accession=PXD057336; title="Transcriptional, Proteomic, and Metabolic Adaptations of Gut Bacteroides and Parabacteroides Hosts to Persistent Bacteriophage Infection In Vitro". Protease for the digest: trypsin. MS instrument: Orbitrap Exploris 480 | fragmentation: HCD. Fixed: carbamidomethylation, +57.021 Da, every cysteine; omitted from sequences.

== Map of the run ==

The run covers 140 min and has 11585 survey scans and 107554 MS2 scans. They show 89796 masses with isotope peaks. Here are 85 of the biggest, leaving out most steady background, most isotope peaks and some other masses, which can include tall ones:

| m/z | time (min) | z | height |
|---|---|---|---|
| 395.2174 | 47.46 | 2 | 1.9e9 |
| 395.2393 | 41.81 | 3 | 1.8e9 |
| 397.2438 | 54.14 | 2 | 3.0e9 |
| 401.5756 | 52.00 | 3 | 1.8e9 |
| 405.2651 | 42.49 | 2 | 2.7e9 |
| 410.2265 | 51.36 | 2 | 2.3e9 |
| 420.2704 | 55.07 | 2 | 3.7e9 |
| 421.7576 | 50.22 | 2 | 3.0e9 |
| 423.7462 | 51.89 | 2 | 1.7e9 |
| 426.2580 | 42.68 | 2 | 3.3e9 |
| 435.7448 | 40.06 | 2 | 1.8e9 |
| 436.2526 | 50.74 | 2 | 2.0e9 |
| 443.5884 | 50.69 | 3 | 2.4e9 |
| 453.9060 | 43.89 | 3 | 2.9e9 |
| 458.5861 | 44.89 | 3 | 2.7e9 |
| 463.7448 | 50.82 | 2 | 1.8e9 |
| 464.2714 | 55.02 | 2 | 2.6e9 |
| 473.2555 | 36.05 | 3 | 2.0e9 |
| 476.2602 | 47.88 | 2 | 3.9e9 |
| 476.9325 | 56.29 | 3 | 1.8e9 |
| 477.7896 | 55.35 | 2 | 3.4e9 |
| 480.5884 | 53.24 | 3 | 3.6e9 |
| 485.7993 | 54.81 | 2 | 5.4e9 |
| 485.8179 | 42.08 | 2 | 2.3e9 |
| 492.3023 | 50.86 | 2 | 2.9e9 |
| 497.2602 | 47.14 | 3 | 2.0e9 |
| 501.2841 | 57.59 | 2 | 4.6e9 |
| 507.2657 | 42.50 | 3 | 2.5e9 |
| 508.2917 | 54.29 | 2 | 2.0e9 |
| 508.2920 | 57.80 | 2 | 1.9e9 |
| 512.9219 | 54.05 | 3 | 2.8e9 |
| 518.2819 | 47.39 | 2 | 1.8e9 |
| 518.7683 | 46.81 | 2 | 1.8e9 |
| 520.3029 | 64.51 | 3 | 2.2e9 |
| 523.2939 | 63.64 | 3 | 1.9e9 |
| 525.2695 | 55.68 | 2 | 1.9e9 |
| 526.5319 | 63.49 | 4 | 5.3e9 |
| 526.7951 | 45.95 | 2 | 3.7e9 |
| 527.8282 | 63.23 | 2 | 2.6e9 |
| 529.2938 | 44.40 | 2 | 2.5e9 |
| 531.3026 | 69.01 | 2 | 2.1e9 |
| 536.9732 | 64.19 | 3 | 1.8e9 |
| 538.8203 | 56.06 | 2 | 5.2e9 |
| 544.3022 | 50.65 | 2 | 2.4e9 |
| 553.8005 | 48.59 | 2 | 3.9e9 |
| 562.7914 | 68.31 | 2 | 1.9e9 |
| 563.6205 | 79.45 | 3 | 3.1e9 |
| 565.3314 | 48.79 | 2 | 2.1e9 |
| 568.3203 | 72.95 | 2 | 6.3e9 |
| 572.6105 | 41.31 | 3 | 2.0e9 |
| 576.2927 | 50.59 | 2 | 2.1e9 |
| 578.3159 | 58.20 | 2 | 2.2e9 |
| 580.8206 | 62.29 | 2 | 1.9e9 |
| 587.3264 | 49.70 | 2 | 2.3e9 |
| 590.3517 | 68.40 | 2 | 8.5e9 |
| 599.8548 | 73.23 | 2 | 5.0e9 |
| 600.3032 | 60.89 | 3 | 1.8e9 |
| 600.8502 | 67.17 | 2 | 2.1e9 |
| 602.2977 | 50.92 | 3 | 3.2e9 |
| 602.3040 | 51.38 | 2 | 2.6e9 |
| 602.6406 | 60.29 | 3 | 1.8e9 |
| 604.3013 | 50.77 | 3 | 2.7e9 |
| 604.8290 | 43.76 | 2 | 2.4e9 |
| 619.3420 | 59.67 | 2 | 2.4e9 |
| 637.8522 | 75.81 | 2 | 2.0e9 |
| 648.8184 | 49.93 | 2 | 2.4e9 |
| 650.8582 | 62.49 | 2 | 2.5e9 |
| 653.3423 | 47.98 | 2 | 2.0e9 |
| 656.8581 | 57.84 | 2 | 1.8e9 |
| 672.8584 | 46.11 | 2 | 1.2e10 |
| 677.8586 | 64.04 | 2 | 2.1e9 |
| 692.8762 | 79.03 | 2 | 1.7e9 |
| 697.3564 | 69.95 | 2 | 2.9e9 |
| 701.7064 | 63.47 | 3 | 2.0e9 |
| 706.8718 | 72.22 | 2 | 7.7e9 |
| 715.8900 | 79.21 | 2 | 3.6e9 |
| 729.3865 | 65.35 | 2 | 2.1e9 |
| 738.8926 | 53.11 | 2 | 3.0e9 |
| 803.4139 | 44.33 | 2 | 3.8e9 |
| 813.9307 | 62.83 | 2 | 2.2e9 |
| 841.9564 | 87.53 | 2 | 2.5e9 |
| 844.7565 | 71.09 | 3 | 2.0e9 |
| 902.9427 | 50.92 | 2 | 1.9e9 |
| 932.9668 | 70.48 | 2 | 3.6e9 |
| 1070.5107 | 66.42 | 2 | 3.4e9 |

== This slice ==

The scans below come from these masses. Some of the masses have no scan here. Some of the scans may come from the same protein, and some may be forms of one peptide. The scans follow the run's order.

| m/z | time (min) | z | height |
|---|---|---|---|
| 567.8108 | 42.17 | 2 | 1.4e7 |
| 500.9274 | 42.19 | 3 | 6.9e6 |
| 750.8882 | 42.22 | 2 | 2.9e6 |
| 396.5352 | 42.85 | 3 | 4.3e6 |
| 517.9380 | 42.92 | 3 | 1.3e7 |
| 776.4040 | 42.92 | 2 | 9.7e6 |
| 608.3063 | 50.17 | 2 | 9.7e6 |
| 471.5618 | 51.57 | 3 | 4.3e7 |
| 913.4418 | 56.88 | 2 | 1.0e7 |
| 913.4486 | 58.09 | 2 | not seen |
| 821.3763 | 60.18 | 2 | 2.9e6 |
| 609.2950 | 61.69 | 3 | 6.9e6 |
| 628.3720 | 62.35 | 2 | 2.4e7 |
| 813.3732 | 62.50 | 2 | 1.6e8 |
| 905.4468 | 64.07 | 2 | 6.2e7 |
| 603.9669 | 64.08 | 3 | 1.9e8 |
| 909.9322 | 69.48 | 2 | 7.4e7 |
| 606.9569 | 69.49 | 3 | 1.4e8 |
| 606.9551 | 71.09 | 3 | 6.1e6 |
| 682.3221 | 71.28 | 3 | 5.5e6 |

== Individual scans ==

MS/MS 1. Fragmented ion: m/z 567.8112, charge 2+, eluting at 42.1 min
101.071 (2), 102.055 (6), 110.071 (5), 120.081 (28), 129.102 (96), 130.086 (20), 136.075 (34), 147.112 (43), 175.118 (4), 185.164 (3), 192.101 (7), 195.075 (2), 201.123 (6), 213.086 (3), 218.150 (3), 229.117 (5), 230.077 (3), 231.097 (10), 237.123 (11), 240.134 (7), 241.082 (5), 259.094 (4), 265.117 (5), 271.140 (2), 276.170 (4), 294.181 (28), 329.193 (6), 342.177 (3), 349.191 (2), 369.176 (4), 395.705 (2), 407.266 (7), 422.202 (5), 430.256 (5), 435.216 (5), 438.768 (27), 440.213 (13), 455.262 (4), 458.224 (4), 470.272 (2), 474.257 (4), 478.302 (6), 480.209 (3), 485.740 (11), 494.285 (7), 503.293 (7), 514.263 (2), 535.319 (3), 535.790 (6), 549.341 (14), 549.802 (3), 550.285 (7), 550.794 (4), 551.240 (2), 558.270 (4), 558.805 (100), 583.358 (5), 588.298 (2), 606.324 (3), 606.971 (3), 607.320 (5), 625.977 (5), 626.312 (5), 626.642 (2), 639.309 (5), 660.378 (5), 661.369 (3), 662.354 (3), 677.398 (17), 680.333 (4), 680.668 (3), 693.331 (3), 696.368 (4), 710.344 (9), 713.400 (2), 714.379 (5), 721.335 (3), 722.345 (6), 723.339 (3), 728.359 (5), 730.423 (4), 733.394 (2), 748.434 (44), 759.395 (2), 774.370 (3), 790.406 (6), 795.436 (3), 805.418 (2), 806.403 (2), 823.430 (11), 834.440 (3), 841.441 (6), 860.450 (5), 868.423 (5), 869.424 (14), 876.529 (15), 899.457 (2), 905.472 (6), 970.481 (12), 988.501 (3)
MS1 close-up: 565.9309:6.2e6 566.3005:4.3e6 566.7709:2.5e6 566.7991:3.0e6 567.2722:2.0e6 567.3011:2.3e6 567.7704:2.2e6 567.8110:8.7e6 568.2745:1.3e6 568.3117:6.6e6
Annotation:
- 101.071: Imm-Q
- 102.055: a1
- 120.081: Imm-F
- 129.102: y1-H2O
- 130.086: y1-NH3
- 147.112: y1
- 231.097: a2
- 241.082: b2-H2O
- 259.094: b2
- 271.140: int AQA
- 276.170: y2-H2O
- 294.181: y2
- 342.177: int AQAA
- 369.176: b3-H2O
- 407.266: y3
- 430.256: y8-NH3++
- 438.768: y8++
- 440.213: b4-H2O
- 458.224: b4
- 478.302: y4
- 494.285: y9-H2O++
- 503.293: y9++
- 549.341: y5
- 558.805: precursor-H2O++
- 639.309: b6-H2O
- 660.378: y6-NH3
- 677.398: y6
- 710.344: b7-H2O
- 728.359: b7
- 748.434: y7
- 823.430: b8-H2O
- 841.441: b8
- 876.529: y8
- 988.501: b9
Proposed sequence: EEKAQAALFK - 99%

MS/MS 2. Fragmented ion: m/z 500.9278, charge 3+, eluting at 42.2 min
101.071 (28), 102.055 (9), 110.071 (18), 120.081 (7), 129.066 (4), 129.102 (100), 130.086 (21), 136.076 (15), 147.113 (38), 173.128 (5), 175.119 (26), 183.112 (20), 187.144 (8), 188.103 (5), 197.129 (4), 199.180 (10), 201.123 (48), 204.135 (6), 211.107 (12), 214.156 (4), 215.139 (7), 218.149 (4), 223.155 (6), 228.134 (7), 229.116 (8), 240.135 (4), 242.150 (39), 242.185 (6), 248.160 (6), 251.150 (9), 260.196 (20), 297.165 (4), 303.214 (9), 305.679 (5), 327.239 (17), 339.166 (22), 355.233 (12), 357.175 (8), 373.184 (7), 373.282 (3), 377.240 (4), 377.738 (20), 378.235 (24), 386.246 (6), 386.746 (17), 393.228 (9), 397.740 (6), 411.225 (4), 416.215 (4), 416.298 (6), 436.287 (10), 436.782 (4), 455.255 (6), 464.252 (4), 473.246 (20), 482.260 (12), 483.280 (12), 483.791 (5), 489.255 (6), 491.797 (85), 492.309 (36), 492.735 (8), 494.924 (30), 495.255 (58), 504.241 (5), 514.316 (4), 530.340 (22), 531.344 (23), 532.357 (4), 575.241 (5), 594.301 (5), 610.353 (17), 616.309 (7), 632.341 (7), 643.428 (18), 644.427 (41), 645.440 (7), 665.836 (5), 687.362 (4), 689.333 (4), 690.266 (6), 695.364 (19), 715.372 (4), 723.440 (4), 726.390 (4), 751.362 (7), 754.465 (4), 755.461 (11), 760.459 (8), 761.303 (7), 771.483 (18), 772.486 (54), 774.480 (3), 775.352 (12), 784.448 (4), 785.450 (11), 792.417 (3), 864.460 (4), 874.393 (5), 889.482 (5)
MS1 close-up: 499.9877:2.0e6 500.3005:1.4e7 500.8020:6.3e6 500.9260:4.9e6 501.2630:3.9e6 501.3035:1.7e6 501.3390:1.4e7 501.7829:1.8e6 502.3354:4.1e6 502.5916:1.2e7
Annotation:
- 101.071: a1
- 129.102: y1-H2O
- 130.086: y1-NH3
- 136.076: Imm-Y
- 147.113: y1
- 248.160: y2
- 297.165: y5-NH3++
- 305.679: y5++
- 397.740: y7++
- 411.225: y3
- 455.255: y8++
- 464.252: y4-H2O
- 482.260: y4
- 494.924: precursor-H2O+++
- 495.255: precursor-NH3+++
- 575.241: b5-NH3
- 594.301: y10++
- 610.353: y5
- 690.266: b6-NH3
- 723.440: y6
- 761.303: b7-NH3
- 874.393: b8-NH3
Proposed sequence: QGKYDDAIKAYTK - 99%

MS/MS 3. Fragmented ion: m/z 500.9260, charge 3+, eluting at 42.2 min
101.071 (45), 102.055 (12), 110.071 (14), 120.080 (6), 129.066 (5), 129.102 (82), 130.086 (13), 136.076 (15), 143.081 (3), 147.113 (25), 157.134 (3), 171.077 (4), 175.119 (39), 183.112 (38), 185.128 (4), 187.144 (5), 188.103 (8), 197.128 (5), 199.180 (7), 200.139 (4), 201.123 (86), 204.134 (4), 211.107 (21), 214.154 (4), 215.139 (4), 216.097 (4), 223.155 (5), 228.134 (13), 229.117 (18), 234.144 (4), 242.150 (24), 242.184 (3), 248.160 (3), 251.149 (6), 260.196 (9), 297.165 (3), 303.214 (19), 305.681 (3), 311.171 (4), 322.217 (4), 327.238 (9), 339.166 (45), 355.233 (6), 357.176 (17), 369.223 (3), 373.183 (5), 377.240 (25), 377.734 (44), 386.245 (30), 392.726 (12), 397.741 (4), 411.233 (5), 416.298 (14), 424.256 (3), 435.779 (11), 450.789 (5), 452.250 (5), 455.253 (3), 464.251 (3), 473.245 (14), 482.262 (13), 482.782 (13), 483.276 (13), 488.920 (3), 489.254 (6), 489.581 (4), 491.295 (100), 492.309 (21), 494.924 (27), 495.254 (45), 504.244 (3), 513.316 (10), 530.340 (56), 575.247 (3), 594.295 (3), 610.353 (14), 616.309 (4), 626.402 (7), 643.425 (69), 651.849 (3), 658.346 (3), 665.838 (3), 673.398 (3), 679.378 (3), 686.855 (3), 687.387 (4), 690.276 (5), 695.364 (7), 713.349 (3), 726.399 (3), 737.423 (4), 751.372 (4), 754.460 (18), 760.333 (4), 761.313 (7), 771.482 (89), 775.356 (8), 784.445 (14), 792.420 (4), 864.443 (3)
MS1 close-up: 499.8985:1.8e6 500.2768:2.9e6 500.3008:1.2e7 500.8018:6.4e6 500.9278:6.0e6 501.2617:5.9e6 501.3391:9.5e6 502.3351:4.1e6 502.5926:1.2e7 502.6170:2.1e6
The same precursor as scan 2 and at about the same time. The peaks in common include that scan's y1, y2, y4, y5, y5++, y7++, y8++ and y10++.
Annotation:
- 101.071: a1
- 129.102: y1-H2O
- 130.086: y1-NH3
- 136.076: Imm-Y
- 147.113: y1
- 248.160: y2
- 297.165: y5-NH3++
- 305.681: y5++
- 397.741: y7++
- 455.253: y8++
- 464.251: y4-H2O
- 482.262: y4
- 494.924: precursor-H2O+++
- 495.254: precursor-NH3+++
- 575.247: b5-NH3
- 594.295: y10++
- 610.353: y5
- 658.346: y11++
- 686.855: y12++
- 690.276: b6-NH3
- 761.313: b7-NH3
Proposed sequence: QGKYDDAIKAYTK - 99%

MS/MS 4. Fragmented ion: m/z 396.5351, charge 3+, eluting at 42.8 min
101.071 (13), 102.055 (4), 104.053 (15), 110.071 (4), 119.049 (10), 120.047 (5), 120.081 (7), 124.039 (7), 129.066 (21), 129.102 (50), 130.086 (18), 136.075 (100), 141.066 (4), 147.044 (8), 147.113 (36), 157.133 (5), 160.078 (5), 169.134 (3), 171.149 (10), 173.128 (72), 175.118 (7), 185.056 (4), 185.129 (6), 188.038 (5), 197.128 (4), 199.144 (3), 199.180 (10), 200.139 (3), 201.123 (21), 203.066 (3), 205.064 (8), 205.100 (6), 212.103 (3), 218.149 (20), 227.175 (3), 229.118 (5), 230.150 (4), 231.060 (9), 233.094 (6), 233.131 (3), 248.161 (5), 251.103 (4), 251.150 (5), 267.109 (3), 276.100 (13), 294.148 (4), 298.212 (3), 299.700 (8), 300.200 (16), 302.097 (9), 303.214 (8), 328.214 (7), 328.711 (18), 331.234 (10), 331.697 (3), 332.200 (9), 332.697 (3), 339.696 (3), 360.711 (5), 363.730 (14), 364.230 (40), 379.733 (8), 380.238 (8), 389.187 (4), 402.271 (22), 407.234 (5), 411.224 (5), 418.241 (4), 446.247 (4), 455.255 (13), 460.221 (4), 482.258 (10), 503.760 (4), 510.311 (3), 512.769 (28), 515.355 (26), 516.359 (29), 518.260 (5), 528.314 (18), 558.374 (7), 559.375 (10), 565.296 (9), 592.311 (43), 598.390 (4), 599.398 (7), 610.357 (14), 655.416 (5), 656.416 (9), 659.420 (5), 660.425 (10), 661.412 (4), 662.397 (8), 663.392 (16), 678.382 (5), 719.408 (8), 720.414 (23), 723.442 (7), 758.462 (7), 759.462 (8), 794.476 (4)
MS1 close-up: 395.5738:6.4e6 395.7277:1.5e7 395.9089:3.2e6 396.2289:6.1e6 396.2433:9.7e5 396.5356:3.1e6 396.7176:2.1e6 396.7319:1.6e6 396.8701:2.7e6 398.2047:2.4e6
Against scan 3, the neutral mass is about 313.17 Da lighter. Recurring here: scan 3's y1, y2, y4, y5 and y8++.
Annotation:
- 129.102: y1-H2O
- 130.086: y1-NH3
- 136.075: Imm-Y
- 147.113: y1
- 230.150: y2-H2O
- 248.161: y2
- 251.103: a2
- 302.097: int DDA
- 411.224: y3
- 446.247: y8-H2O++
- 455.255: y8++
- 482.258: y4
- 503.760: y9-H2O++
- 512.769: y9++
- 610.357: y5
- 723.442: y6
- 794.476: y7
Proposed sequence: YDDAIKAYTK - 99%
Probably mixed in: AGM[Oxidation]IALAK, charge 2, m/z 395.73; its peaks: b2 129.066, y2 218.149, b3 276.100, y3 331.234, b4 389.187, y4 402.271, b5 460.221, y5 515.355, y7 719.408

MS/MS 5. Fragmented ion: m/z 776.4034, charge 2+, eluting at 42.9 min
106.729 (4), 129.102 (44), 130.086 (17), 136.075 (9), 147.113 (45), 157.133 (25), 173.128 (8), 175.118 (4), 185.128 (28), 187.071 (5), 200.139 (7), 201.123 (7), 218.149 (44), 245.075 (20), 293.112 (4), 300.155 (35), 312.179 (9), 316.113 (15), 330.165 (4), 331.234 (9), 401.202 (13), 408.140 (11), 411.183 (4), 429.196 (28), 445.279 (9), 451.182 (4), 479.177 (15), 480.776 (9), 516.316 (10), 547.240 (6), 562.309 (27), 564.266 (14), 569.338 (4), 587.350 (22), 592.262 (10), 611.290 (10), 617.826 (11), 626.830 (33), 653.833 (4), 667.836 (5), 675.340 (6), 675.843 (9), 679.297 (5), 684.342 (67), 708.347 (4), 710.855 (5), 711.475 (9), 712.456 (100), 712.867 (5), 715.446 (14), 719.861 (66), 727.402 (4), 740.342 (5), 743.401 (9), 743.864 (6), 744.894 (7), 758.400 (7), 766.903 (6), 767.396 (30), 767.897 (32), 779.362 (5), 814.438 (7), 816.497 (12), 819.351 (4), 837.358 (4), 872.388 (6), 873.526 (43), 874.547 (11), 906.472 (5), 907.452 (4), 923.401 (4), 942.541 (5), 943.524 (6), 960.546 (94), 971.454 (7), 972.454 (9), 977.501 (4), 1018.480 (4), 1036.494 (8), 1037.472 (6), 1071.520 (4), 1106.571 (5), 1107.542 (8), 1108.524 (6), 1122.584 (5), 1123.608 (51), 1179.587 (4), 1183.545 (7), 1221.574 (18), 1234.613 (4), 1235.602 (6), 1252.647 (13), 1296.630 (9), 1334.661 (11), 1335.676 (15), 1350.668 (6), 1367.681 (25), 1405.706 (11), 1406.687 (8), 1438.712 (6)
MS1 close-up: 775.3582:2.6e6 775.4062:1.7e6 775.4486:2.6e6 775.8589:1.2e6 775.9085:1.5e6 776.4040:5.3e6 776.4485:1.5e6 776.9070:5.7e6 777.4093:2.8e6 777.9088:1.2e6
Annotation:
- 129.102: y1-H2O
- 130.086: y1-NH3
- 136.075: Imm-Y
- 147.113: y1
- 157.133: a2
- 185.128: b2
- 187.071: int AD
- 200.139: y2-H2O
- 201.123: y2-NH3
- 218.149: y2
- 245.075: int DE
- 293.112: int EY
- 300.155: b3
- 316.113: int ADE
- 331.234: y3
- 401.202: a4
- 408.140: int DEY
- 411.183: b4-H2O
- 429.196: b4
- 445.279: y4
- 479.177: int ADEY
- 480.776: y10++
- 516.316: y5
- 562.309: y11++
- 564.266: a5
- 587.350: y6
- 592.262: b5
- 611.290: b12++
- 617.826: y12-H2O++
- 626.830: y12++
- 667.836: b13++
- 675.340: y13-H2O++
- 679.297: b6
- 684.342: y13++
- 710.855: y14-H2O++
- 715.446: y7
- 719.861: y14++
- 767.396: precursor-H2O++
- 767.897: precursor-NH3++
- 816.497: y8
- 819.351: b8-H2O
- 837.358: b8
- 942.541: y10-H2O
- 943.524: y10-NH3
- 960.546: y10
- 1018.480: b10-H2O
- 1036.494: b10
- 1106.571: y11-NH3
- 1107.542: b11
- 1123.608: y11
- 1221.574: b12
- 1252.647: y12
- 1334.661: b13
- 1367.681: y13
- 1405.706: b14
- 1438.712: y14
Proposed sequence: IADEYSGTKAANLAK - 99%

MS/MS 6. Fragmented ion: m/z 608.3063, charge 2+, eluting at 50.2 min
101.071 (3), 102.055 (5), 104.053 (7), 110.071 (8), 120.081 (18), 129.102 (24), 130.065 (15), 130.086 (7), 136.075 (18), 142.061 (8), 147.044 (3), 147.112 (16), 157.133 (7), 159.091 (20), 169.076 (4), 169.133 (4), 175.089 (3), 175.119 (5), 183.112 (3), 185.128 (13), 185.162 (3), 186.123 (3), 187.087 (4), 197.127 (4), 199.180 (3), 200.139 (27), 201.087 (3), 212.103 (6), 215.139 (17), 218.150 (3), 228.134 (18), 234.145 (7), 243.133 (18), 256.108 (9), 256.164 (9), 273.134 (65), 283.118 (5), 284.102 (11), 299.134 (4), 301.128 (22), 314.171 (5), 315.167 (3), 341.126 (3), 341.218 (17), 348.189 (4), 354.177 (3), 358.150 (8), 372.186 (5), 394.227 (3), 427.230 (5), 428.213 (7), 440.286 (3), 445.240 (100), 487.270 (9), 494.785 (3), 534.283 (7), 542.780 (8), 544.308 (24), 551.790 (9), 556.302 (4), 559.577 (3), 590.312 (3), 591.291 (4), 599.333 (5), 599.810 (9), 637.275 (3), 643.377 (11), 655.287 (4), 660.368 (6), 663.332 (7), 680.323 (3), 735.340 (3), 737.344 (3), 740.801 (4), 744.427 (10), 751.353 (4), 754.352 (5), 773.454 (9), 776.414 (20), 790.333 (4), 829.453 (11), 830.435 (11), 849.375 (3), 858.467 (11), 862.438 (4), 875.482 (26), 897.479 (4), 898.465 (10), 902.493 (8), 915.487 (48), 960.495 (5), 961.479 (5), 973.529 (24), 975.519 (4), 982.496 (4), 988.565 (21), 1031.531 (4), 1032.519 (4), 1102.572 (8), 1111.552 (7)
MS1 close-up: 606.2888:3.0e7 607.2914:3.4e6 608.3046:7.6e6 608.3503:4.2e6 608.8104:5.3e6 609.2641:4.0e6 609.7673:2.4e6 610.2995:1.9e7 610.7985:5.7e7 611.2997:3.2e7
Annotation:
- 129.102: y1-H2O
- 130.086: y1-NH3
- 147.112: y1
- 159.091: Imm-W
- 169.133: int VP-CO
- 197.127: int VP
- 212.103: int PN
- 234.145: y2
- 273.134: a2
- 283.118: b2-H2O
- 284.102: b2-NH3
- 299.134: int PNS
- 301.128: b2
- 315.167: int NTV
- 341.126: b3-NH3
- 348.189: y3
- 358.150: b3
- 372.186: int GNTV
- 427.230: y4-H2O
- 428.213: y4-NH3
- 445.240: y4
- 542.780: y10-NH3++
- 544.308: y5
- 643.377: y6
- 655.287: b6-NH3
- 744.427: y7
- 754.352: b7-NH3
- 858.467: y8
- 897.479: y9-H2O
- 898.465: y9-NH3
- 915.487: y9
Proposed sequence: NWGNTVVPNSK - 99%
Probably mixed in: NLLVIESGKDK, charge 2, m/z 608.35; its peaks: b2 228.134, b3 341.218, b4 440.286, y6 663.332, y7 776.414, y8 875.482, y9 988.565

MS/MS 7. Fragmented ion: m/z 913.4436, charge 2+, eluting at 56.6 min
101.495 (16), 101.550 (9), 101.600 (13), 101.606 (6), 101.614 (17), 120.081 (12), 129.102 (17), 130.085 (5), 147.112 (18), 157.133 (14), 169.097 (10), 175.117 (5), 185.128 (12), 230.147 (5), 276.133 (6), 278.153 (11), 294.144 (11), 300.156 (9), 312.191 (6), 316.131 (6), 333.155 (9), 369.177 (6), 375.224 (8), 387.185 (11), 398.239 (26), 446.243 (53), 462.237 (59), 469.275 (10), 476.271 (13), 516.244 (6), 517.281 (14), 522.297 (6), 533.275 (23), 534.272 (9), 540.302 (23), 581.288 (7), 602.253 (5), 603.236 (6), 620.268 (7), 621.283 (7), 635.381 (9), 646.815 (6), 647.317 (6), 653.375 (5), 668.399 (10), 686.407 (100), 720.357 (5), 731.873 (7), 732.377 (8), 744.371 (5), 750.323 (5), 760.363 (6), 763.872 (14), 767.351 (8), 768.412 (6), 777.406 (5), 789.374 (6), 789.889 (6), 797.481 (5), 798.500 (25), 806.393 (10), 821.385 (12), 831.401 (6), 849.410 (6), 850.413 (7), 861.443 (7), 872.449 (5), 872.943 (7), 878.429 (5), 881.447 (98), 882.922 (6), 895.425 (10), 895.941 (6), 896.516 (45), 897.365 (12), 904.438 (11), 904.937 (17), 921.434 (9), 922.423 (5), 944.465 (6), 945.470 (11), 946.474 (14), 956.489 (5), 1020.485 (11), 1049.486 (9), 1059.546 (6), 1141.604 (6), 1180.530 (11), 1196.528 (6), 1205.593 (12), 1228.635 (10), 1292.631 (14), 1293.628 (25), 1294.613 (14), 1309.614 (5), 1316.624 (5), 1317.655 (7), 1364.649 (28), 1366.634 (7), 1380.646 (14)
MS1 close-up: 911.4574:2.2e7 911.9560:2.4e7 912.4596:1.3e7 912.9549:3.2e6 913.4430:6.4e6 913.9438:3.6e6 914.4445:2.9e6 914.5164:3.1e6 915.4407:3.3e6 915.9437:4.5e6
Annotation:
- 120.081: Imm-F
- 129.102: y1-H2O
- 130.085: y1-NH3
- 147.112: y1
- 157.133: a2
- 185.128: b2
- 230.147: y2-CH4SO
- 294.144: y2
- 300.156: b3
- 316.131: int PAM[Oxidation]
- 369.177: b4-H2O
- 387.185: b4
- 398.239: y4-CH4SO
- 462.237: y4
- 469.275: y5-CH4SO
- 516.244: b5-H2O
- 533.275: y5
- 621.283: b6
- 646.815: y12++
- 647.317: b12++
- 720.357: y13++
- 731.873: y14-CH4SO++
- 732.377: y14-CH4SO++ 13C
- 760.363: y7-NH3
- 763.872: y14++
- 777.406: y7
- 789.374: b8-NH3
- 806.393: b8
- 821.385: y15++
- 831.401: b16-H2O++
- 881.447: precursor-CH4SO++
- 904.438: precursor-H2O++
- 904.937: precursor-NH3++
- 921.434: b9
- 956.489: y9-CH4SO
- 1020.485: y9
- 1049.486: b10
- 1141.604: y11-CH4SO
- 1180.530: b11
- 1205.593: y11
- 1228.635: y12-CH4SO
- 1292.631: y12
- 1293.628: b12
- 1364.649: b13
Proposed sequence: ALDSFSGKDQMIAPAM[Oxidation]K - 55% or ALDSFSGKDQM[Oxidation]IAPAMK - 45%
The fragments leave the site open.

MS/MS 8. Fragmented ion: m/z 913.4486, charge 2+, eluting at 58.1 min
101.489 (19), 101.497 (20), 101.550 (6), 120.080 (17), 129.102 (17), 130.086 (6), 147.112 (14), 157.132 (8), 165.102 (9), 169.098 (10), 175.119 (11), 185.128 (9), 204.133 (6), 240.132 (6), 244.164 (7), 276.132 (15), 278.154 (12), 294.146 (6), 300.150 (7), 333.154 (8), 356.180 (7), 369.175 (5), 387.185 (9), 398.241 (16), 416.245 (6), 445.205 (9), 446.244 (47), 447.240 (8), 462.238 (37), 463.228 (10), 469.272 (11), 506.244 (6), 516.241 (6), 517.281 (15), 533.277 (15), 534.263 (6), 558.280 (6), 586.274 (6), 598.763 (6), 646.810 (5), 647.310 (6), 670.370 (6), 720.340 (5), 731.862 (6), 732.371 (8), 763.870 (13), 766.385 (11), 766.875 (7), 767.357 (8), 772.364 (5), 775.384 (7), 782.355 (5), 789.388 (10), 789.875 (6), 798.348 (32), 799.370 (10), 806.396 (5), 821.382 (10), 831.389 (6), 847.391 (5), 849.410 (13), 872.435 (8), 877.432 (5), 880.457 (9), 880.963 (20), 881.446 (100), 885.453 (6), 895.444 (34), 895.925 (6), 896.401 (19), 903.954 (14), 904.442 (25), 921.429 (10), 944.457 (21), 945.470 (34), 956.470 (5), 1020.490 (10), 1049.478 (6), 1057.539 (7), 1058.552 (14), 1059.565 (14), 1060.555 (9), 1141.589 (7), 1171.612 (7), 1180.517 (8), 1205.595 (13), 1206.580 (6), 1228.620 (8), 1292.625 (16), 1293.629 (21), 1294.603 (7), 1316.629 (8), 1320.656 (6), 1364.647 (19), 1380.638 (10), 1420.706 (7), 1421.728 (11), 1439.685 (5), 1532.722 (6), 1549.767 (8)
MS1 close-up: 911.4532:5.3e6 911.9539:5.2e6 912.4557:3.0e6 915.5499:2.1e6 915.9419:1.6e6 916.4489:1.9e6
Annotation:
- 120.080: Imm-F
- 129.102: y1-H2O
- 130.086: y1-NH3
- 147.112: y1
- 157.132: a2
- 185.128: b2
- 240.132: int APA
- 294.146: y2
- 300.150: b3
- 369.175: b4-H2O
- 387.185: b4
- 398.241: y4-CH4SO
- 445.205: y4-NH3
- 462.238: y4
- 469.272: y5-CH4SO
- 516.241: b5-H2O
- 533.277: y5
- 534.263: b5
- 646.810: y12++
- 647.310: b12++
- 763.870: y14++
- 766.875: b15++
- 789.388: b8-NH3
- 806.396: b8
- 821.382: y15++
- 831.389: b16-H2O++
- 881.446: precursor-CH4SO++
- 904.442: precursor-H2O++
- 921.429: b9
- 1020.490: y9
- 1049.478: b10
- 1180.517: b11
- 1205.595: y11
- 1292.625: y12
- 1293.629: b12
- 1364.647: b13
- 1439.685: y13
- 1532.722: b15
Proposed sequence: ALDSFSGKDQMIAPAM[Oxidation]K - 98%

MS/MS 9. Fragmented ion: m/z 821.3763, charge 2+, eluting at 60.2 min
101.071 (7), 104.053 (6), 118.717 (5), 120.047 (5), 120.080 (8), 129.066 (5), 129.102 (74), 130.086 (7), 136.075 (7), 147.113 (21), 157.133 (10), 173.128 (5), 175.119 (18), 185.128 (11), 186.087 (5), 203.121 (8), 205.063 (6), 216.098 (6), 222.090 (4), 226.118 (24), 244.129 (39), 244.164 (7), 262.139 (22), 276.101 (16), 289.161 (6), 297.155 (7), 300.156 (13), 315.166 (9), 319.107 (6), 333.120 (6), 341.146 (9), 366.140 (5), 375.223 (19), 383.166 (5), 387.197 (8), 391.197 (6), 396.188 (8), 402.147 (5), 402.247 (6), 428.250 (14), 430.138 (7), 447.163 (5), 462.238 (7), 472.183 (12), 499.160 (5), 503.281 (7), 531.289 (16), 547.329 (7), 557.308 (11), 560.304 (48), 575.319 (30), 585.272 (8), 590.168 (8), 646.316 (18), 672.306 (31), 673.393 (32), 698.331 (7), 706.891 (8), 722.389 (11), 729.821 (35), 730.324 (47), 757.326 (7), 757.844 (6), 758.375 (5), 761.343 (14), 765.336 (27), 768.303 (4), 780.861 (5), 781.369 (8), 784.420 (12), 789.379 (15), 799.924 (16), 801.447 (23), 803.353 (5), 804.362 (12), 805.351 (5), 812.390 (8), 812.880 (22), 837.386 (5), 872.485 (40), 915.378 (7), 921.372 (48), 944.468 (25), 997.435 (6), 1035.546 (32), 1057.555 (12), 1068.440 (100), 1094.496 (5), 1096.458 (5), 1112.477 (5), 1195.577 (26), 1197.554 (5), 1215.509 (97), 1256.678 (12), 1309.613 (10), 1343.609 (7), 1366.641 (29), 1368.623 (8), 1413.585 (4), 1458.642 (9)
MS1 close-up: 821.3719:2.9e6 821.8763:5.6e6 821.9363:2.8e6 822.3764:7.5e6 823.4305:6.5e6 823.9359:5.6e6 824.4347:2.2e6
Annotation:
- 101.071: a2
- 104.053: Imm-M
- 129.066: b2
- 129.102: y1-H2O
- 130.086: y1-NH3
- 136.075: Imm-Y
- 147.113: y1
- 244.129: y2-H2O
- 262.139: y2
- 276.101: b3
- 319.107: int M[Oxidation]GN
- 333.120: b4
- 375.223: y3
- 383.166: b5-CH4SO
- 430.138: b5-NH3
- 447.163: b5
- 503.281: y4
- 560.304: y5
- 590.168: b6-NH3
- 673.393: y6
- 784.420: y7-NH3
- 801.447: y7
- 872.485: y8
- 1035.546: y9
- 1195.577: y10
- 1309.613: y11
- 1366.641: y12
Proposed sequence: GAM[Oxidation]GNCYAQLGQLDK - 90%

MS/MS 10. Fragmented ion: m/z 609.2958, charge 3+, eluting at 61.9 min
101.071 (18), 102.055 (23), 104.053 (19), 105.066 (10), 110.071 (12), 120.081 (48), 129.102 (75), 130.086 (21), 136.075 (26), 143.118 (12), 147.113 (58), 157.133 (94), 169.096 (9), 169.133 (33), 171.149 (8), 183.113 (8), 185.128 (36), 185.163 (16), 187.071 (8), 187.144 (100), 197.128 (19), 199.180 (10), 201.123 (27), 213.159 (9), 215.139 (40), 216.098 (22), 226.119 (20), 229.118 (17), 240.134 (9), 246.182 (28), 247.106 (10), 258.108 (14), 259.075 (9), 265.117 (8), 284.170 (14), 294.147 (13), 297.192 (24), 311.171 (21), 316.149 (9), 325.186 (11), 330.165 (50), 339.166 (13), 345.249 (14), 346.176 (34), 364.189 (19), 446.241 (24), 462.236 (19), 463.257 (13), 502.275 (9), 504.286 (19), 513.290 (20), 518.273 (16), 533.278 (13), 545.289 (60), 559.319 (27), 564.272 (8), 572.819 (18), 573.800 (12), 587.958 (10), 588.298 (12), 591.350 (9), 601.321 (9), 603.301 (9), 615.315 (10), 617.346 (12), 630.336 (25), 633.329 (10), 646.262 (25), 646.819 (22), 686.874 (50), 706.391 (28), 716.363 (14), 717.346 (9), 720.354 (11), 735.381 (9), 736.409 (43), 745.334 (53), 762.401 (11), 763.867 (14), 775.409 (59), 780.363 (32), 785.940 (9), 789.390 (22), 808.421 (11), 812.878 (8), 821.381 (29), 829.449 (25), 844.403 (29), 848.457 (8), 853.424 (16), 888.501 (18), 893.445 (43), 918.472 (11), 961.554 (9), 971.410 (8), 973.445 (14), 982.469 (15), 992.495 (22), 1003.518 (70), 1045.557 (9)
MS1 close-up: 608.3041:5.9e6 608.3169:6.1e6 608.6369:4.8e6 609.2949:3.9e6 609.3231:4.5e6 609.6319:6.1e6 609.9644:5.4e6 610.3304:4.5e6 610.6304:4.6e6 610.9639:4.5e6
Same neutral mass as scan 8, in a different charge state, but 4 min later. Recurring here: scan 8's b2, y1, y2, y4, y5, y12++, y14++ and y15++.
Annotation:
- 101.071: Imm-Q
- 104.053: Imm-M
- 120.081: Imm-F
- 129.102: y1-H2O
- 130.086: y1-NH3
- 147.113: y1
- 157.133: a2
- 185.128: b2
- 294.147: y2
- 462.236: y4
- 533.278: y5
- 603.301: y11++
- 646.819: y12++
- 720.354: y13++
- 763.867: y14++
- 821.381: y15++
Proposed sequence: ALDSFSGKDQMIAPAM[Oxidation]K - 75%

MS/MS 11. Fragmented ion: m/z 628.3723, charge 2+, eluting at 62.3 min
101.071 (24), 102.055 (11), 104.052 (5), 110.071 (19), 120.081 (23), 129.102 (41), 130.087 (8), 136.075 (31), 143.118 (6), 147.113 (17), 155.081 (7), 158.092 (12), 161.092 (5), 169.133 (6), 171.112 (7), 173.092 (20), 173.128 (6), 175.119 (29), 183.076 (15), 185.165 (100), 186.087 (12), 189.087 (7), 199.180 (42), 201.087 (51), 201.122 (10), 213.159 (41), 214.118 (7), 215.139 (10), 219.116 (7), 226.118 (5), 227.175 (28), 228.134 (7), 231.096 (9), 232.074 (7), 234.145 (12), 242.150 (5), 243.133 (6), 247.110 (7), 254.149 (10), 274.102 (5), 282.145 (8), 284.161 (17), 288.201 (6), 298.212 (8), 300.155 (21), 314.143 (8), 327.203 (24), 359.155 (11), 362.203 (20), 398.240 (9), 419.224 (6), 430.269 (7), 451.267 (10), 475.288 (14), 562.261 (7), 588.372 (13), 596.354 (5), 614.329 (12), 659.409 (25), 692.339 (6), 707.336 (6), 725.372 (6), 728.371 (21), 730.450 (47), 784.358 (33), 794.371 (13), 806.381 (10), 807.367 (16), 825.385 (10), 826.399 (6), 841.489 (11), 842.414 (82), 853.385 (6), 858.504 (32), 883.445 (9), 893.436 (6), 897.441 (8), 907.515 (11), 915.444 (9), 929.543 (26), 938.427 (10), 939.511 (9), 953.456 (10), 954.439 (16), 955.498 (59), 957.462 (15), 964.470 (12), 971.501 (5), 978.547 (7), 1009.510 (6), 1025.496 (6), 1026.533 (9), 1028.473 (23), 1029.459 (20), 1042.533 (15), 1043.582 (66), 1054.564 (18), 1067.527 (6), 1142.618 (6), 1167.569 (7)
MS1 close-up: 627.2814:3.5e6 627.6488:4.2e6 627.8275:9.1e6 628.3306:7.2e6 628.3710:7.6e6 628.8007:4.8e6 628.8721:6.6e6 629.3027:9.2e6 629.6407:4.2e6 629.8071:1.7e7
Annotation:
- 101.071: Imm-Q
- 129.102: y1-H2O
- 130.087: y1-NH3
- 147.113: y1
- 185.165: a2
- 213.159: b2
- 234.145: y2
- 242.150: int LGA
- 298.212: int ALL
- 314.143: int NAQ
- 327.203: b3
- 362.203: y4
- 398.240: b4
- 475.288: y5
- 588.372: y6
- 659.409: y7
- 730.450: y8
- 858.504: y9
- 929.543: y10
- 1043.582: y11
Proposed sequence: LVNAQAALLGASK - 99%
Probably mixed in: EAVINNYYIR, charge 2, m/z 627.83; its peaks: y1 175.119, b2 201.087, y2 288.201, b3 300.155, y3 451.267, y4 614.329, y5 728.371, y6 842.414, y7 955.498, y8 1054.564

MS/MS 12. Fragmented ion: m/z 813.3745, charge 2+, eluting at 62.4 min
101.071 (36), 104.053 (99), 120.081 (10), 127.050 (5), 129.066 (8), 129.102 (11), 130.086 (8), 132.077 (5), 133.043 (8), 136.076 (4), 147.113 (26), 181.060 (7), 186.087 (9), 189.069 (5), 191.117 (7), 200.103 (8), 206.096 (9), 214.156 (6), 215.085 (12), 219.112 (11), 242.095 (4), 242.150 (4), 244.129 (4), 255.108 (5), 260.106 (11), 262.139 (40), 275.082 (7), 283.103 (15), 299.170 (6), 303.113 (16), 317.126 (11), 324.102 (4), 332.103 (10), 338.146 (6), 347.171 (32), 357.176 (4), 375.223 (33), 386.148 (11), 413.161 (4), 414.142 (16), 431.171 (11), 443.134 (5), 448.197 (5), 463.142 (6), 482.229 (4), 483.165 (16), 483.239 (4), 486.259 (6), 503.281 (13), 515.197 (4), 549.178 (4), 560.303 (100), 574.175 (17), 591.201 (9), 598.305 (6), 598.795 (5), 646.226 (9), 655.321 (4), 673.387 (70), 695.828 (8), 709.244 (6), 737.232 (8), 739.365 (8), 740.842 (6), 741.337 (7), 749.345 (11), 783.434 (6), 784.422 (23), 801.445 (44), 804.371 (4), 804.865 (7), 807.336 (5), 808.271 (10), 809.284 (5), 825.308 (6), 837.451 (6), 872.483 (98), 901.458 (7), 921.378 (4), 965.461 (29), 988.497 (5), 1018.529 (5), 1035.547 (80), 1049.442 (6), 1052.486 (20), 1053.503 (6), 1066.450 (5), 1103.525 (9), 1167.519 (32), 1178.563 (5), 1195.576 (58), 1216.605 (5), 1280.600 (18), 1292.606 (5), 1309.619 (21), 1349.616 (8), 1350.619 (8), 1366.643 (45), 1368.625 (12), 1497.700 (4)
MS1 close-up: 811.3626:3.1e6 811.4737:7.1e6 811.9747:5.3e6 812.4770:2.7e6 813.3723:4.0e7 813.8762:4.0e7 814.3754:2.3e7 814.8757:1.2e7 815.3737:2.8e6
Against scan 9, the neutral mass is about 16.00 Da lighter. The peaks in common include that scan's y5, y6, y7, y8, y9, y10, y11 and y12.
Annotation:
- 101.071: a2
- 104.053: Imm-M
- 129.066: b2
- 129.102: y1-H2O
- 130.086: y1-NH3
- 133.043: Imm-C(cam)
- 136.076: Imm-Y
- 147.113: y1
- 186.087: int GQ
- 189.069: int MG
- 200.103: int AQ
- 214.156: int QL-CO
- 242.095: b3-H2O
- 242.150: int QL
- 244.129: y2-H2O
- 260.106: b3
- 262.139: y2
- 275.082: int NC
- 299.170: int QLG
- 303.113: int MGN
- 317.126: b4
- 324.102: int CY
- 332.103: int GNC
- 357.176: int QLD
- 375.223: y3
- 413.161: b5-H2O
- 414.142: b5-NH3
- 431.171: b5
- 463.142: int MGNC
- 486.259: y4-NH3
- 503.281: y4
- 560.303: y5
- 574.175: b6-NH3
- 591.201: b6
- 673.387: y6
- 737.232: b7-NH3
- 749.345: y13++
- 783.434: y7-H2O
- 784.422: y7-NH3
- 801.445: y7
- 804.371: precursor-H2O++
- 804.865: precursor-NH3++
- 808.271: b8-NH3
- 825.308: b8
- 872.483: y8
- 1018.529: y9-NH3
- 1035.547: y9
- 1066.450: b10
- 1195.576: y10
- 1309.619: y11
- 1349.616: y12-NH3
- 1350.619: y12-NH3 13C
- 1366.643: y12
Proposed sequence: GAMGNCYAQLGQLDK - 99%
Probably mixed in: FAQIDSPESGIM[Oxidation]TSK, charge 2, m/z 813.89; its peaks: b2 219.112, b3 347.171, y4 482.229, y7 739.365, y9 965.461, y10 1052.486, y11 1167.519, y12 1280.600

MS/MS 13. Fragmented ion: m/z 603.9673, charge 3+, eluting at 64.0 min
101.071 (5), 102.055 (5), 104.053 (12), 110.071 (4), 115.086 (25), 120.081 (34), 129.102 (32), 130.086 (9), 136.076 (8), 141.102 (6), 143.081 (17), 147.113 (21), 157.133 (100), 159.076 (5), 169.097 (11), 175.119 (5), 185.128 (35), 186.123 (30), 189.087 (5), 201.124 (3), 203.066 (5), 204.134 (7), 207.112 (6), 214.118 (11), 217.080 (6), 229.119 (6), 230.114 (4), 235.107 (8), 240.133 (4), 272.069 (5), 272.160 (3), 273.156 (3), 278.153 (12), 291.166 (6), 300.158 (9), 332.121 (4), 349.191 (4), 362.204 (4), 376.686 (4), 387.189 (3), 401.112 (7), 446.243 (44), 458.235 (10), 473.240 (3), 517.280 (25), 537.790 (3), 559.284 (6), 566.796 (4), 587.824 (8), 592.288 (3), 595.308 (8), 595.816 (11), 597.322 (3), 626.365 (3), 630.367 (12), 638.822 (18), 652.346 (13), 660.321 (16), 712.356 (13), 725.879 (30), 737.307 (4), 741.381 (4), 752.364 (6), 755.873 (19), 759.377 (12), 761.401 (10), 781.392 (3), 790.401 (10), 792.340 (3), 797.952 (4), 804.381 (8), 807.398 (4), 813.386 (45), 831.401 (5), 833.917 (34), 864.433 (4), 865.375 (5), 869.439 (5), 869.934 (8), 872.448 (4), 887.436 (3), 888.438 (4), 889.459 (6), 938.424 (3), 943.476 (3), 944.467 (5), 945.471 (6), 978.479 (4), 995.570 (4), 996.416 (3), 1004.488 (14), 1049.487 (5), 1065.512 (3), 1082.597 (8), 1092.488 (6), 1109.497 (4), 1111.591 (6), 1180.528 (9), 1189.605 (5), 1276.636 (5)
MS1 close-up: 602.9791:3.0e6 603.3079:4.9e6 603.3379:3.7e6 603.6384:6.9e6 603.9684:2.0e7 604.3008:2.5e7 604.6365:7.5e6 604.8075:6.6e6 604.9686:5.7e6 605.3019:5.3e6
Against scan 8, this peptide measures about 16.00 Da lighter. Recurring here: that scan's b2, b3, b4, b10, b11 and y1. Shifted by that mass: that scan's y4 to 446.243, y5 to 517.280, y9 to 1004.488, y11 to 1189.605, y12 to 1276.636.
Annotation:
- 101.071: Imm-Q
- 104.053: Imm-M
- 120.081: Imm-F
- 129.102: y1-H2O
- 130.086: y1-NH3
- 141.102: int AP-CO
- 147.113: y1
- 157.133: a2
- 169.097: int AP
- 185.128: b2
- 186.123: int GK
- 201.124: int LD-CO
- 203.066: int DS
- 207.112: int SF-CO
- 229.119: int LD
- 235.107: int SF
- 240.133: int APA
- 272.160: a3
- 273.156: int SGK
- 278.153: y2
- 300.158: b3
- 349.191: y3
- 387.189: b4
- 446.243: y4
- 517.280: y5
- 566.796: y10++
- 595.308: y11++
- 630.367: y6
- 638.822: y12++
- 712.356: y13++
- 755.873: y14++
- 761.401: y7
- 804.381: y15-H2O++
- 813.386: y15++
- 869.934: y16++
- 889.459: y8
- 1004.488: y9
- 1049.487: b10
- 1180.528: b11
- 1189.605: y11
- 1276.636: y12
Proposed sequence: ALDSFSGKDQMIAPAMK - 99%

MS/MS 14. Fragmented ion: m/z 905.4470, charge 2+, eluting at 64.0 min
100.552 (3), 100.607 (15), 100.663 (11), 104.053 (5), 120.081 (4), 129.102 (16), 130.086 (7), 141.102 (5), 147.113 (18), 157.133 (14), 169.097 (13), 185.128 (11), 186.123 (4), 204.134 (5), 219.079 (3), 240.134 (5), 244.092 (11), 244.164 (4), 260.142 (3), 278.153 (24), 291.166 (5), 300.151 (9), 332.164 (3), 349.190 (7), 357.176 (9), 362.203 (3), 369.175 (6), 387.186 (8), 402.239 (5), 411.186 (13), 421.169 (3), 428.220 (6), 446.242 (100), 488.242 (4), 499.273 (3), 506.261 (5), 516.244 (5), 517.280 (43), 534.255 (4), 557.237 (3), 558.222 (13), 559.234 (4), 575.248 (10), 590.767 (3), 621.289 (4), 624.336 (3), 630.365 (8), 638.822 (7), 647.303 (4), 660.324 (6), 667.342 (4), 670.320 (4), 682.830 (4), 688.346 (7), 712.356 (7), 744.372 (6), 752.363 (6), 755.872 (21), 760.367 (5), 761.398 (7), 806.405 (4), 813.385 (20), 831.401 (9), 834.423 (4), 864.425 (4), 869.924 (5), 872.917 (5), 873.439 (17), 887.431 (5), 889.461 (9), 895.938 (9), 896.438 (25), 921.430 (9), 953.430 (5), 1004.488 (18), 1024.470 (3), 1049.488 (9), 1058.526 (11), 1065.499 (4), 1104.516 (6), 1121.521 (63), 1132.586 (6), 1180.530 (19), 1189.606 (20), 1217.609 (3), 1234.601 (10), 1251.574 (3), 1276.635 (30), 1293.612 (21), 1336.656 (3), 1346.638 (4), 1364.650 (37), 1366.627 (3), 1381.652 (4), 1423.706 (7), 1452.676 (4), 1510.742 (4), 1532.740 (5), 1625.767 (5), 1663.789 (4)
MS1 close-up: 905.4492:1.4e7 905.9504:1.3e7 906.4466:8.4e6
Same neutral mass as scan 13, in a different charge state and at about the same time. The peaks in common include that scan's y9, y11, y12, y12++, y13++, y14++, y15++ and y16++.
Annotation:
- 104.053: Imm-M
- 120.081: Imm-F
- 129.102: y1-H2O
- 130.086: y1-NH3
- 141.102: int AP-CO
- 147.113: y1
- 157.133: a2
- 169.097: int AP
- 185.128: b2
- 186.123: int GK
- 240.134: int APA
- 260.142: y2-H2O
- 278.153: y2
- 332.164: y3-NH3
- 349.190: y3
- 369.175: b4-H2O
- 387.186: b4
- 446.242: y4
- 506.261: a5
- 516.244: b5-H2O
- 517.280: y5
- 534.255: b5
- 590.767: b11++
- 621.289: b6
- 630.365: y6
- 638.822: y12++
- 682.830: b13++
- 712.356: y13++
- 744.372: y7-NH3
- 755.872: y14++
- 761.398: y7
- 806.405: b8
- 813.385: y15++
- 869.924: y16++
- 889.461: y8
- 896.438: precursor-H2O++
- 921.430: b9
- 1004.488: y9
- 1049.488: b10
- 1132.586: y10
- 1180.530: b11
- 1189.606: y11
- 1276.635: y12
- 1293.612: b12
- 1336.656: a13
- 1346.638: b13-H2O
- 1364.650: b13
- 1423.706: y13
- 1510.742: y14
- 1532.740: b15
- 1625.767: y15
- 1663.789: b16
Proposed sequence: ALDSFSGKDQMIAPAMK - 99%
Probably mixed in: QDIAM[Oxidation]LPAGNDYSQAAK, charge 2, m/z 904.93; its peaks: b2 244.092, b3 357.176, b5 575.248, y6 667.342, y9 953.430, y10 1024.470, y11 1121.521, y12 1234.601, y14 1452.676

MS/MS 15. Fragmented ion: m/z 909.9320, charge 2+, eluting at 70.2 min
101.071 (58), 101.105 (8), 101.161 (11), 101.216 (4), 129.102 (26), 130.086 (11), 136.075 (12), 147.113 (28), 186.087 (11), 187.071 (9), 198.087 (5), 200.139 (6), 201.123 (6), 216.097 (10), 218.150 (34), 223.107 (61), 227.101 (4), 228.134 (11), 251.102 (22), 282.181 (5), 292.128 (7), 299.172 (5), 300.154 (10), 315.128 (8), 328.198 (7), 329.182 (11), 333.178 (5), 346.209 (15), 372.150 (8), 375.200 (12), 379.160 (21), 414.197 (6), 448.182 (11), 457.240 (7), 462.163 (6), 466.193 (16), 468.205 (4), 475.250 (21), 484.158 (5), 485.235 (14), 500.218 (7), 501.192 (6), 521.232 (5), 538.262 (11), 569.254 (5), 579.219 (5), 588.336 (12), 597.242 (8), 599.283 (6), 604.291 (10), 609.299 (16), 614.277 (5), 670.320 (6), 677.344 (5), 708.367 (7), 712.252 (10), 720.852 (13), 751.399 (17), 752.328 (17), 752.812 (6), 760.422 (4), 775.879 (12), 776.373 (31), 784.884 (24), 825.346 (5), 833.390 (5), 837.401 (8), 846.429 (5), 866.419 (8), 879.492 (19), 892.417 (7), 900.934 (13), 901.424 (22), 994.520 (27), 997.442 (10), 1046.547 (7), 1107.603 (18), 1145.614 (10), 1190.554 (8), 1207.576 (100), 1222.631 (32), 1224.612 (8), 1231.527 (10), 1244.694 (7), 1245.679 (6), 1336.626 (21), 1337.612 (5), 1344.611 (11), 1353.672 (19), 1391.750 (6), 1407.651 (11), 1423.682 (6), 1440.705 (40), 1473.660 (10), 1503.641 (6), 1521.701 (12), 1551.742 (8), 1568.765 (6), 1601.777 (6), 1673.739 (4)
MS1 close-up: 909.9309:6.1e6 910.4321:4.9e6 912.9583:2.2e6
Annotation:
- 101.071: Imm-Q
- 129.102: y1-H2O
- 130.086: y1-NH3
- 136.075: Imm-Y
- 147.113: y1
- 198.087: int QS-H2O
- 200.139: y2-H2O
- 201.123: y2-NH3
- 216.097: int QS
- 218.150: y2
- 223.107: a2
- 251.102: b2
- 292.128: int YQ
- 328.198: y3-H2O
- 329.182: y3-NH3
- 346.209: y3
- 379.160: b3
- 448.182: b4-H2O
- 457.240: y4-H2O
- 462.163: int QSMD
- 466.193: b4
- 475.250: y4
- 579.219: b5-H2O
- 588.336: y5
- 677.344: y11++
- 720.852: y12++
- 751.399: y6
- 775.879: y13-H2O++
- 776.373: y13-NH3++
- 784.884: y13++
- 825.346: b7
- 866.419: y14++
- 879.492: y7
- 900.934: precursor-H2O++
- 901.424: precursor-NH3++
- 994.520: y8
- 1107.603: y9
- 1222.631: y10
- 1231.527: b10
- 1344.611: b11
- 1353.672: y11
- 1423.682: y12-NH3
- 1440.705: y12
- 1473.660: b12
- 1551.742: y13-NH3
- 1568.765: y13
Proposed sequence: SYQSMDIDKYIEQAK - 99%

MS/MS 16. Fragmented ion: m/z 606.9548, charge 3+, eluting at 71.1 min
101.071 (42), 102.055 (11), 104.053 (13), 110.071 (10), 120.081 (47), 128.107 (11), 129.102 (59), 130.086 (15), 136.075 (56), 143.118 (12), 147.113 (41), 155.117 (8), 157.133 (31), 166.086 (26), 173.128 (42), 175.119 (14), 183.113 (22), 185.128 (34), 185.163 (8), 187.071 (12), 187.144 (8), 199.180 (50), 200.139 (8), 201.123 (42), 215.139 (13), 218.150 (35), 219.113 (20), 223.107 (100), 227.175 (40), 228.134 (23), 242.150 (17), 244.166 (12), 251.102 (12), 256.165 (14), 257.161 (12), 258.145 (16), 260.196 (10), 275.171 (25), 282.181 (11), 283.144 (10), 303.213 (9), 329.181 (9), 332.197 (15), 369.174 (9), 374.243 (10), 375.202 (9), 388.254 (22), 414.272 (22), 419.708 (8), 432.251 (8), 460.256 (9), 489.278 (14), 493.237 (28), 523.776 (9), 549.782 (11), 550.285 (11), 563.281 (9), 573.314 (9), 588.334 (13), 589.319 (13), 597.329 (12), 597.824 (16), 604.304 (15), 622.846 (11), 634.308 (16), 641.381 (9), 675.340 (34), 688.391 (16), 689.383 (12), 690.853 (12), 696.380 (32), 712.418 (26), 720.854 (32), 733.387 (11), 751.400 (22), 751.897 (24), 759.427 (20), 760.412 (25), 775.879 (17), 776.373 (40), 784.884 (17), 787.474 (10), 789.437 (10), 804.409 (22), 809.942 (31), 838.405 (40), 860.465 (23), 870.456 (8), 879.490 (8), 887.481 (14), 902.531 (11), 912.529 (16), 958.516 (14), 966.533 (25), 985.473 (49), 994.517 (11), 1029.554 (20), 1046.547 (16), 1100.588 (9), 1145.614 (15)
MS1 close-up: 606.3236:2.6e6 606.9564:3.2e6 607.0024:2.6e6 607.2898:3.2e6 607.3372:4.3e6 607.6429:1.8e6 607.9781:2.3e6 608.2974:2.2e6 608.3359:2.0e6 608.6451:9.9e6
Same neutral mass as scan 15, at another charge. The peaks in common include scan 15's y1, y2, y5, y6, y7, y8, y12++ and y13++.
Annotation:
- 101.071: Imm-Q
- 102.055: Imm-E
- 104.053: Imm-M
- 129.102: y1-H2O
- 130.086: y1-NH3
- 136.075: Imm-Y
- 147.113: y1
- 200.139: y2-H2O
- 201.123: y2-NH3
- 218.150: y2
- 223.107: a2
- 251.102: b2
- 329.181: y3-NH3
- 588.334: y5
- 720.854: y12++
- 733.387: y6-H2O
- 751.400: y6
- 775.879: y13-H2O++
- 776.373: y13-NH3++
- 784.884: y13++
- 879.490: y7
- 994.517: y8
Proposed sequence: SYQSMDIDKYIEQAK - 99%
Probably mixed in: VTVQFVVNKDGSIVDAK, charge 3, m/z 607.00; its peaks: y7 689.383, y8 804.409, y10 1046.547, y11 1145.614

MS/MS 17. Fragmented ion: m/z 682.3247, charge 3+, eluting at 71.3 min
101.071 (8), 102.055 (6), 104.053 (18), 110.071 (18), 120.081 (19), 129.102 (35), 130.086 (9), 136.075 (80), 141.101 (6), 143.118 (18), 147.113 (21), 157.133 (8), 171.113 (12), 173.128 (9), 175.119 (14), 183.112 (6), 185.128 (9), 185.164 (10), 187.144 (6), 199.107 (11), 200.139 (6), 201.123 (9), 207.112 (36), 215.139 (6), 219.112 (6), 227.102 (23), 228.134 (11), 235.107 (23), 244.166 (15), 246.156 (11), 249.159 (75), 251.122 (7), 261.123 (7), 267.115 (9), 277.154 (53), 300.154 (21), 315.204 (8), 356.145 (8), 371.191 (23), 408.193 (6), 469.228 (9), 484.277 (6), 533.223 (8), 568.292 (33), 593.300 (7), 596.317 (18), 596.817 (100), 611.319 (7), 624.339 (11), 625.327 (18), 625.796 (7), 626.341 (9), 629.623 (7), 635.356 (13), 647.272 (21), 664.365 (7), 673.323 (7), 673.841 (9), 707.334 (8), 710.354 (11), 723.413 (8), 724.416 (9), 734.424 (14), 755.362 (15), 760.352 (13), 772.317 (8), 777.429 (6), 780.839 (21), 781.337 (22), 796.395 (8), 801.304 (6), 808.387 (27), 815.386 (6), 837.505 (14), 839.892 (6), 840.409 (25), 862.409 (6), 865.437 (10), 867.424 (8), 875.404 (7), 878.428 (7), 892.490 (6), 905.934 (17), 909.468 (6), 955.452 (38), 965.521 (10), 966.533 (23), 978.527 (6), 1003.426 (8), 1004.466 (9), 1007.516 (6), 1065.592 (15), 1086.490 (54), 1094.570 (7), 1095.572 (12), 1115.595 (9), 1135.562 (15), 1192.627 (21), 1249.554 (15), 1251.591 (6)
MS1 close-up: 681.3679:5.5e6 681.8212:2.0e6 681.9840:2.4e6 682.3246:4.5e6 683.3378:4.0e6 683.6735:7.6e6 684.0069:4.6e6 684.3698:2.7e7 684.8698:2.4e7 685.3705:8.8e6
Annotation:
- 101.071: Imm-Q
- 102.055: Imm-E
- 104.053: Imm-M
- 110.071: Imm-H
- 129.102: y1-H2O
- 130.086: y1-NH3
- 136.075: Imm-Y
- 147.113: y1
- 207.112: a2
- 235.107: b2
- 755.362: y13++
- 840.409: y15++
- 865.437: y8
- 905.934: y16++
- 978.527: y9
- 1115.595: y10
Proposed sequence: AYMGICYAHLGQYEAAVK - 90%
Probably mixed in: ADIALPCATQNELNGDDAR, charge 3, m/z 681.99; its peaks: y1 175.119, y2 246.156, b3 300.154, b4 371.191, b5 484.277, y6 647.272

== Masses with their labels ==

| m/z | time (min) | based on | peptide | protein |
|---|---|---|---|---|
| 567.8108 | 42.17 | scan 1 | EEKAQAALFK | Ancillary SecYEG translocon subunit/Cell division coordinator CpoB TPR domain-containing protein (A0A414LBW4) |
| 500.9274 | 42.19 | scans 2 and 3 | QGKYDDAIKAYTK | Ancillary SecYEG translocon subunit/Cell division coordinator CpoB TPR domain-containing protein (A0A414LBW4) |
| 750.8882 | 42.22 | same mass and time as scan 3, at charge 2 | QGKYDDAIKAYTK | Ancillary SecYEG translocon subunit/Cell division coordinator CpoB TPR domain-containing protein (A0A414LBW4) |
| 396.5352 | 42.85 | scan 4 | YDDAIKAYTK | Ancillary SecYEG translocon subunit/Cell division coordinator CpoB TPR domain-containing protein (A0A414LBW4) |
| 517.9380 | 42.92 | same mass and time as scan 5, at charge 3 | IADEYSGTKAANLAK | Ancillary SecYEG translocon subunit/Cell division coordinator CpoB TPR domain-containing protein (A0A414LBW4) |
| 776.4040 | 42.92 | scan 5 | IADEYSGTKAANLAK | Ancillary SecYEG translocon subunit/Cell division coordinator CpoB TPR domain-containing protein (A0A414LBW4) |
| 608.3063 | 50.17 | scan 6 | NWGNTVVPNSK | TolC family protein (A0AAQ0LPR4) |
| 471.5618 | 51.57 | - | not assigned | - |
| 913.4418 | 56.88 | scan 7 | ALDSFSGKDQMIAPAM[Oxidation]K (site uncertain) | Ancillary SecYEG translocon subunit/Cell division coordinator CpoB TPR domain-containing protein (A0A414LBW4) |
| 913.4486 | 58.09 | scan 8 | ALDSFSGKDQMIAPAM[Oxidation]K | Ancillary SecYEG translocon subunit/Cell division coordinator CpoB TPR domain-containing protein (A0A414LBW4) |
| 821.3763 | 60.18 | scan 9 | GAM[Oxidation]GNCYAQLGQLDK | Ancillary SecYEG translocon subunit/Cell division coordinator CpoB TPR domain-containing protein (A0A414LBW4) |
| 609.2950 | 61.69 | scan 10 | ALDSFSGKDQMIAPAM[Oxidation]K (uncertain) | Ancillary SecYEG translocon subunit/Cell division coordinator CpoB TPR domain-containing protein (A0A414LBW4), if the peptide is right |
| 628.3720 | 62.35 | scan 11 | LVNAQAALLGASK | TolC family protein (A0AAQ0LPR4) |
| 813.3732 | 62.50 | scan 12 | GAMGNCYAQLGQLDK | Ancillary SecYEG translocon subunit/Cell division coordinator CpoB TPR domain-containing protein (A0A414LBW4) |
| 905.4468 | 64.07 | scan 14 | ALDSFSGKDQMIAPAMK | Ancillary SecYEG translocon subunit/Cell division coordinator CpoB TPR domain-containing protein (A0A414LBW4) |
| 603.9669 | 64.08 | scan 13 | ALDSFSGKDQMIAPAMK | Ancillary SecYEG translocon subunit/Cell division coordinator CpoB TPR domain-containing protein (A0A414LBW4) |
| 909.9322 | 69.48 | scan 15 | SYQSMDIDKYIEQAK | Ancillary SecYEG translocon subunit/Cell division coordinator CpoB TPR domain-containing protein (A0A414LBW4) |
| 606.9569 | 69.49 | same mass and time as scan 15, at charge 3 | SYQSMDIDKYIEQAK | Ancillary SecYEG translocon subunit/Cell division coordinator CpoB TPR domain-containing protein (A0A414LBW4) |
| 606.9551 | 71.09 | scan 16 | SYQSMDIDKYIEQAK | Ancillary SecYEG translocon subunit/Cell division coordinator CpoB TPR domain-containing protein (A0A414LBW4) |
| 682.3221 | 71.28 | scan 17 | AYMGICYAHLGQYEAAVK | Ancillary SecYEG translocon subunit/Cell division coordinator CpoB TPR domain-containing protein (A0A414LBW4) |

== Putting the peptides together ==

- Scans 1, 2, 3, 4, 5, 7, 8, 9, 12, 13, 14, 15, 16 and 17: 8 peptides of Ancillary SecYEG translocon subunit/Cell division coordinator CpoB TPR domain-containing protein (DW712_10835, A0A414LBW4, Bacteroides intestinalis). These scans cover residues 57-66, 93-157, 189-201 and 209-223 of its 227 residues. Scan 10 may belong here too.
- Scans 6 and 11: 2 peptides of TolC family protein (DWX27_05385, A0AAQ0LPR4, Bacteroides intestinalis). These scans cover residues 35-45 and 318-330 of its 490 residues.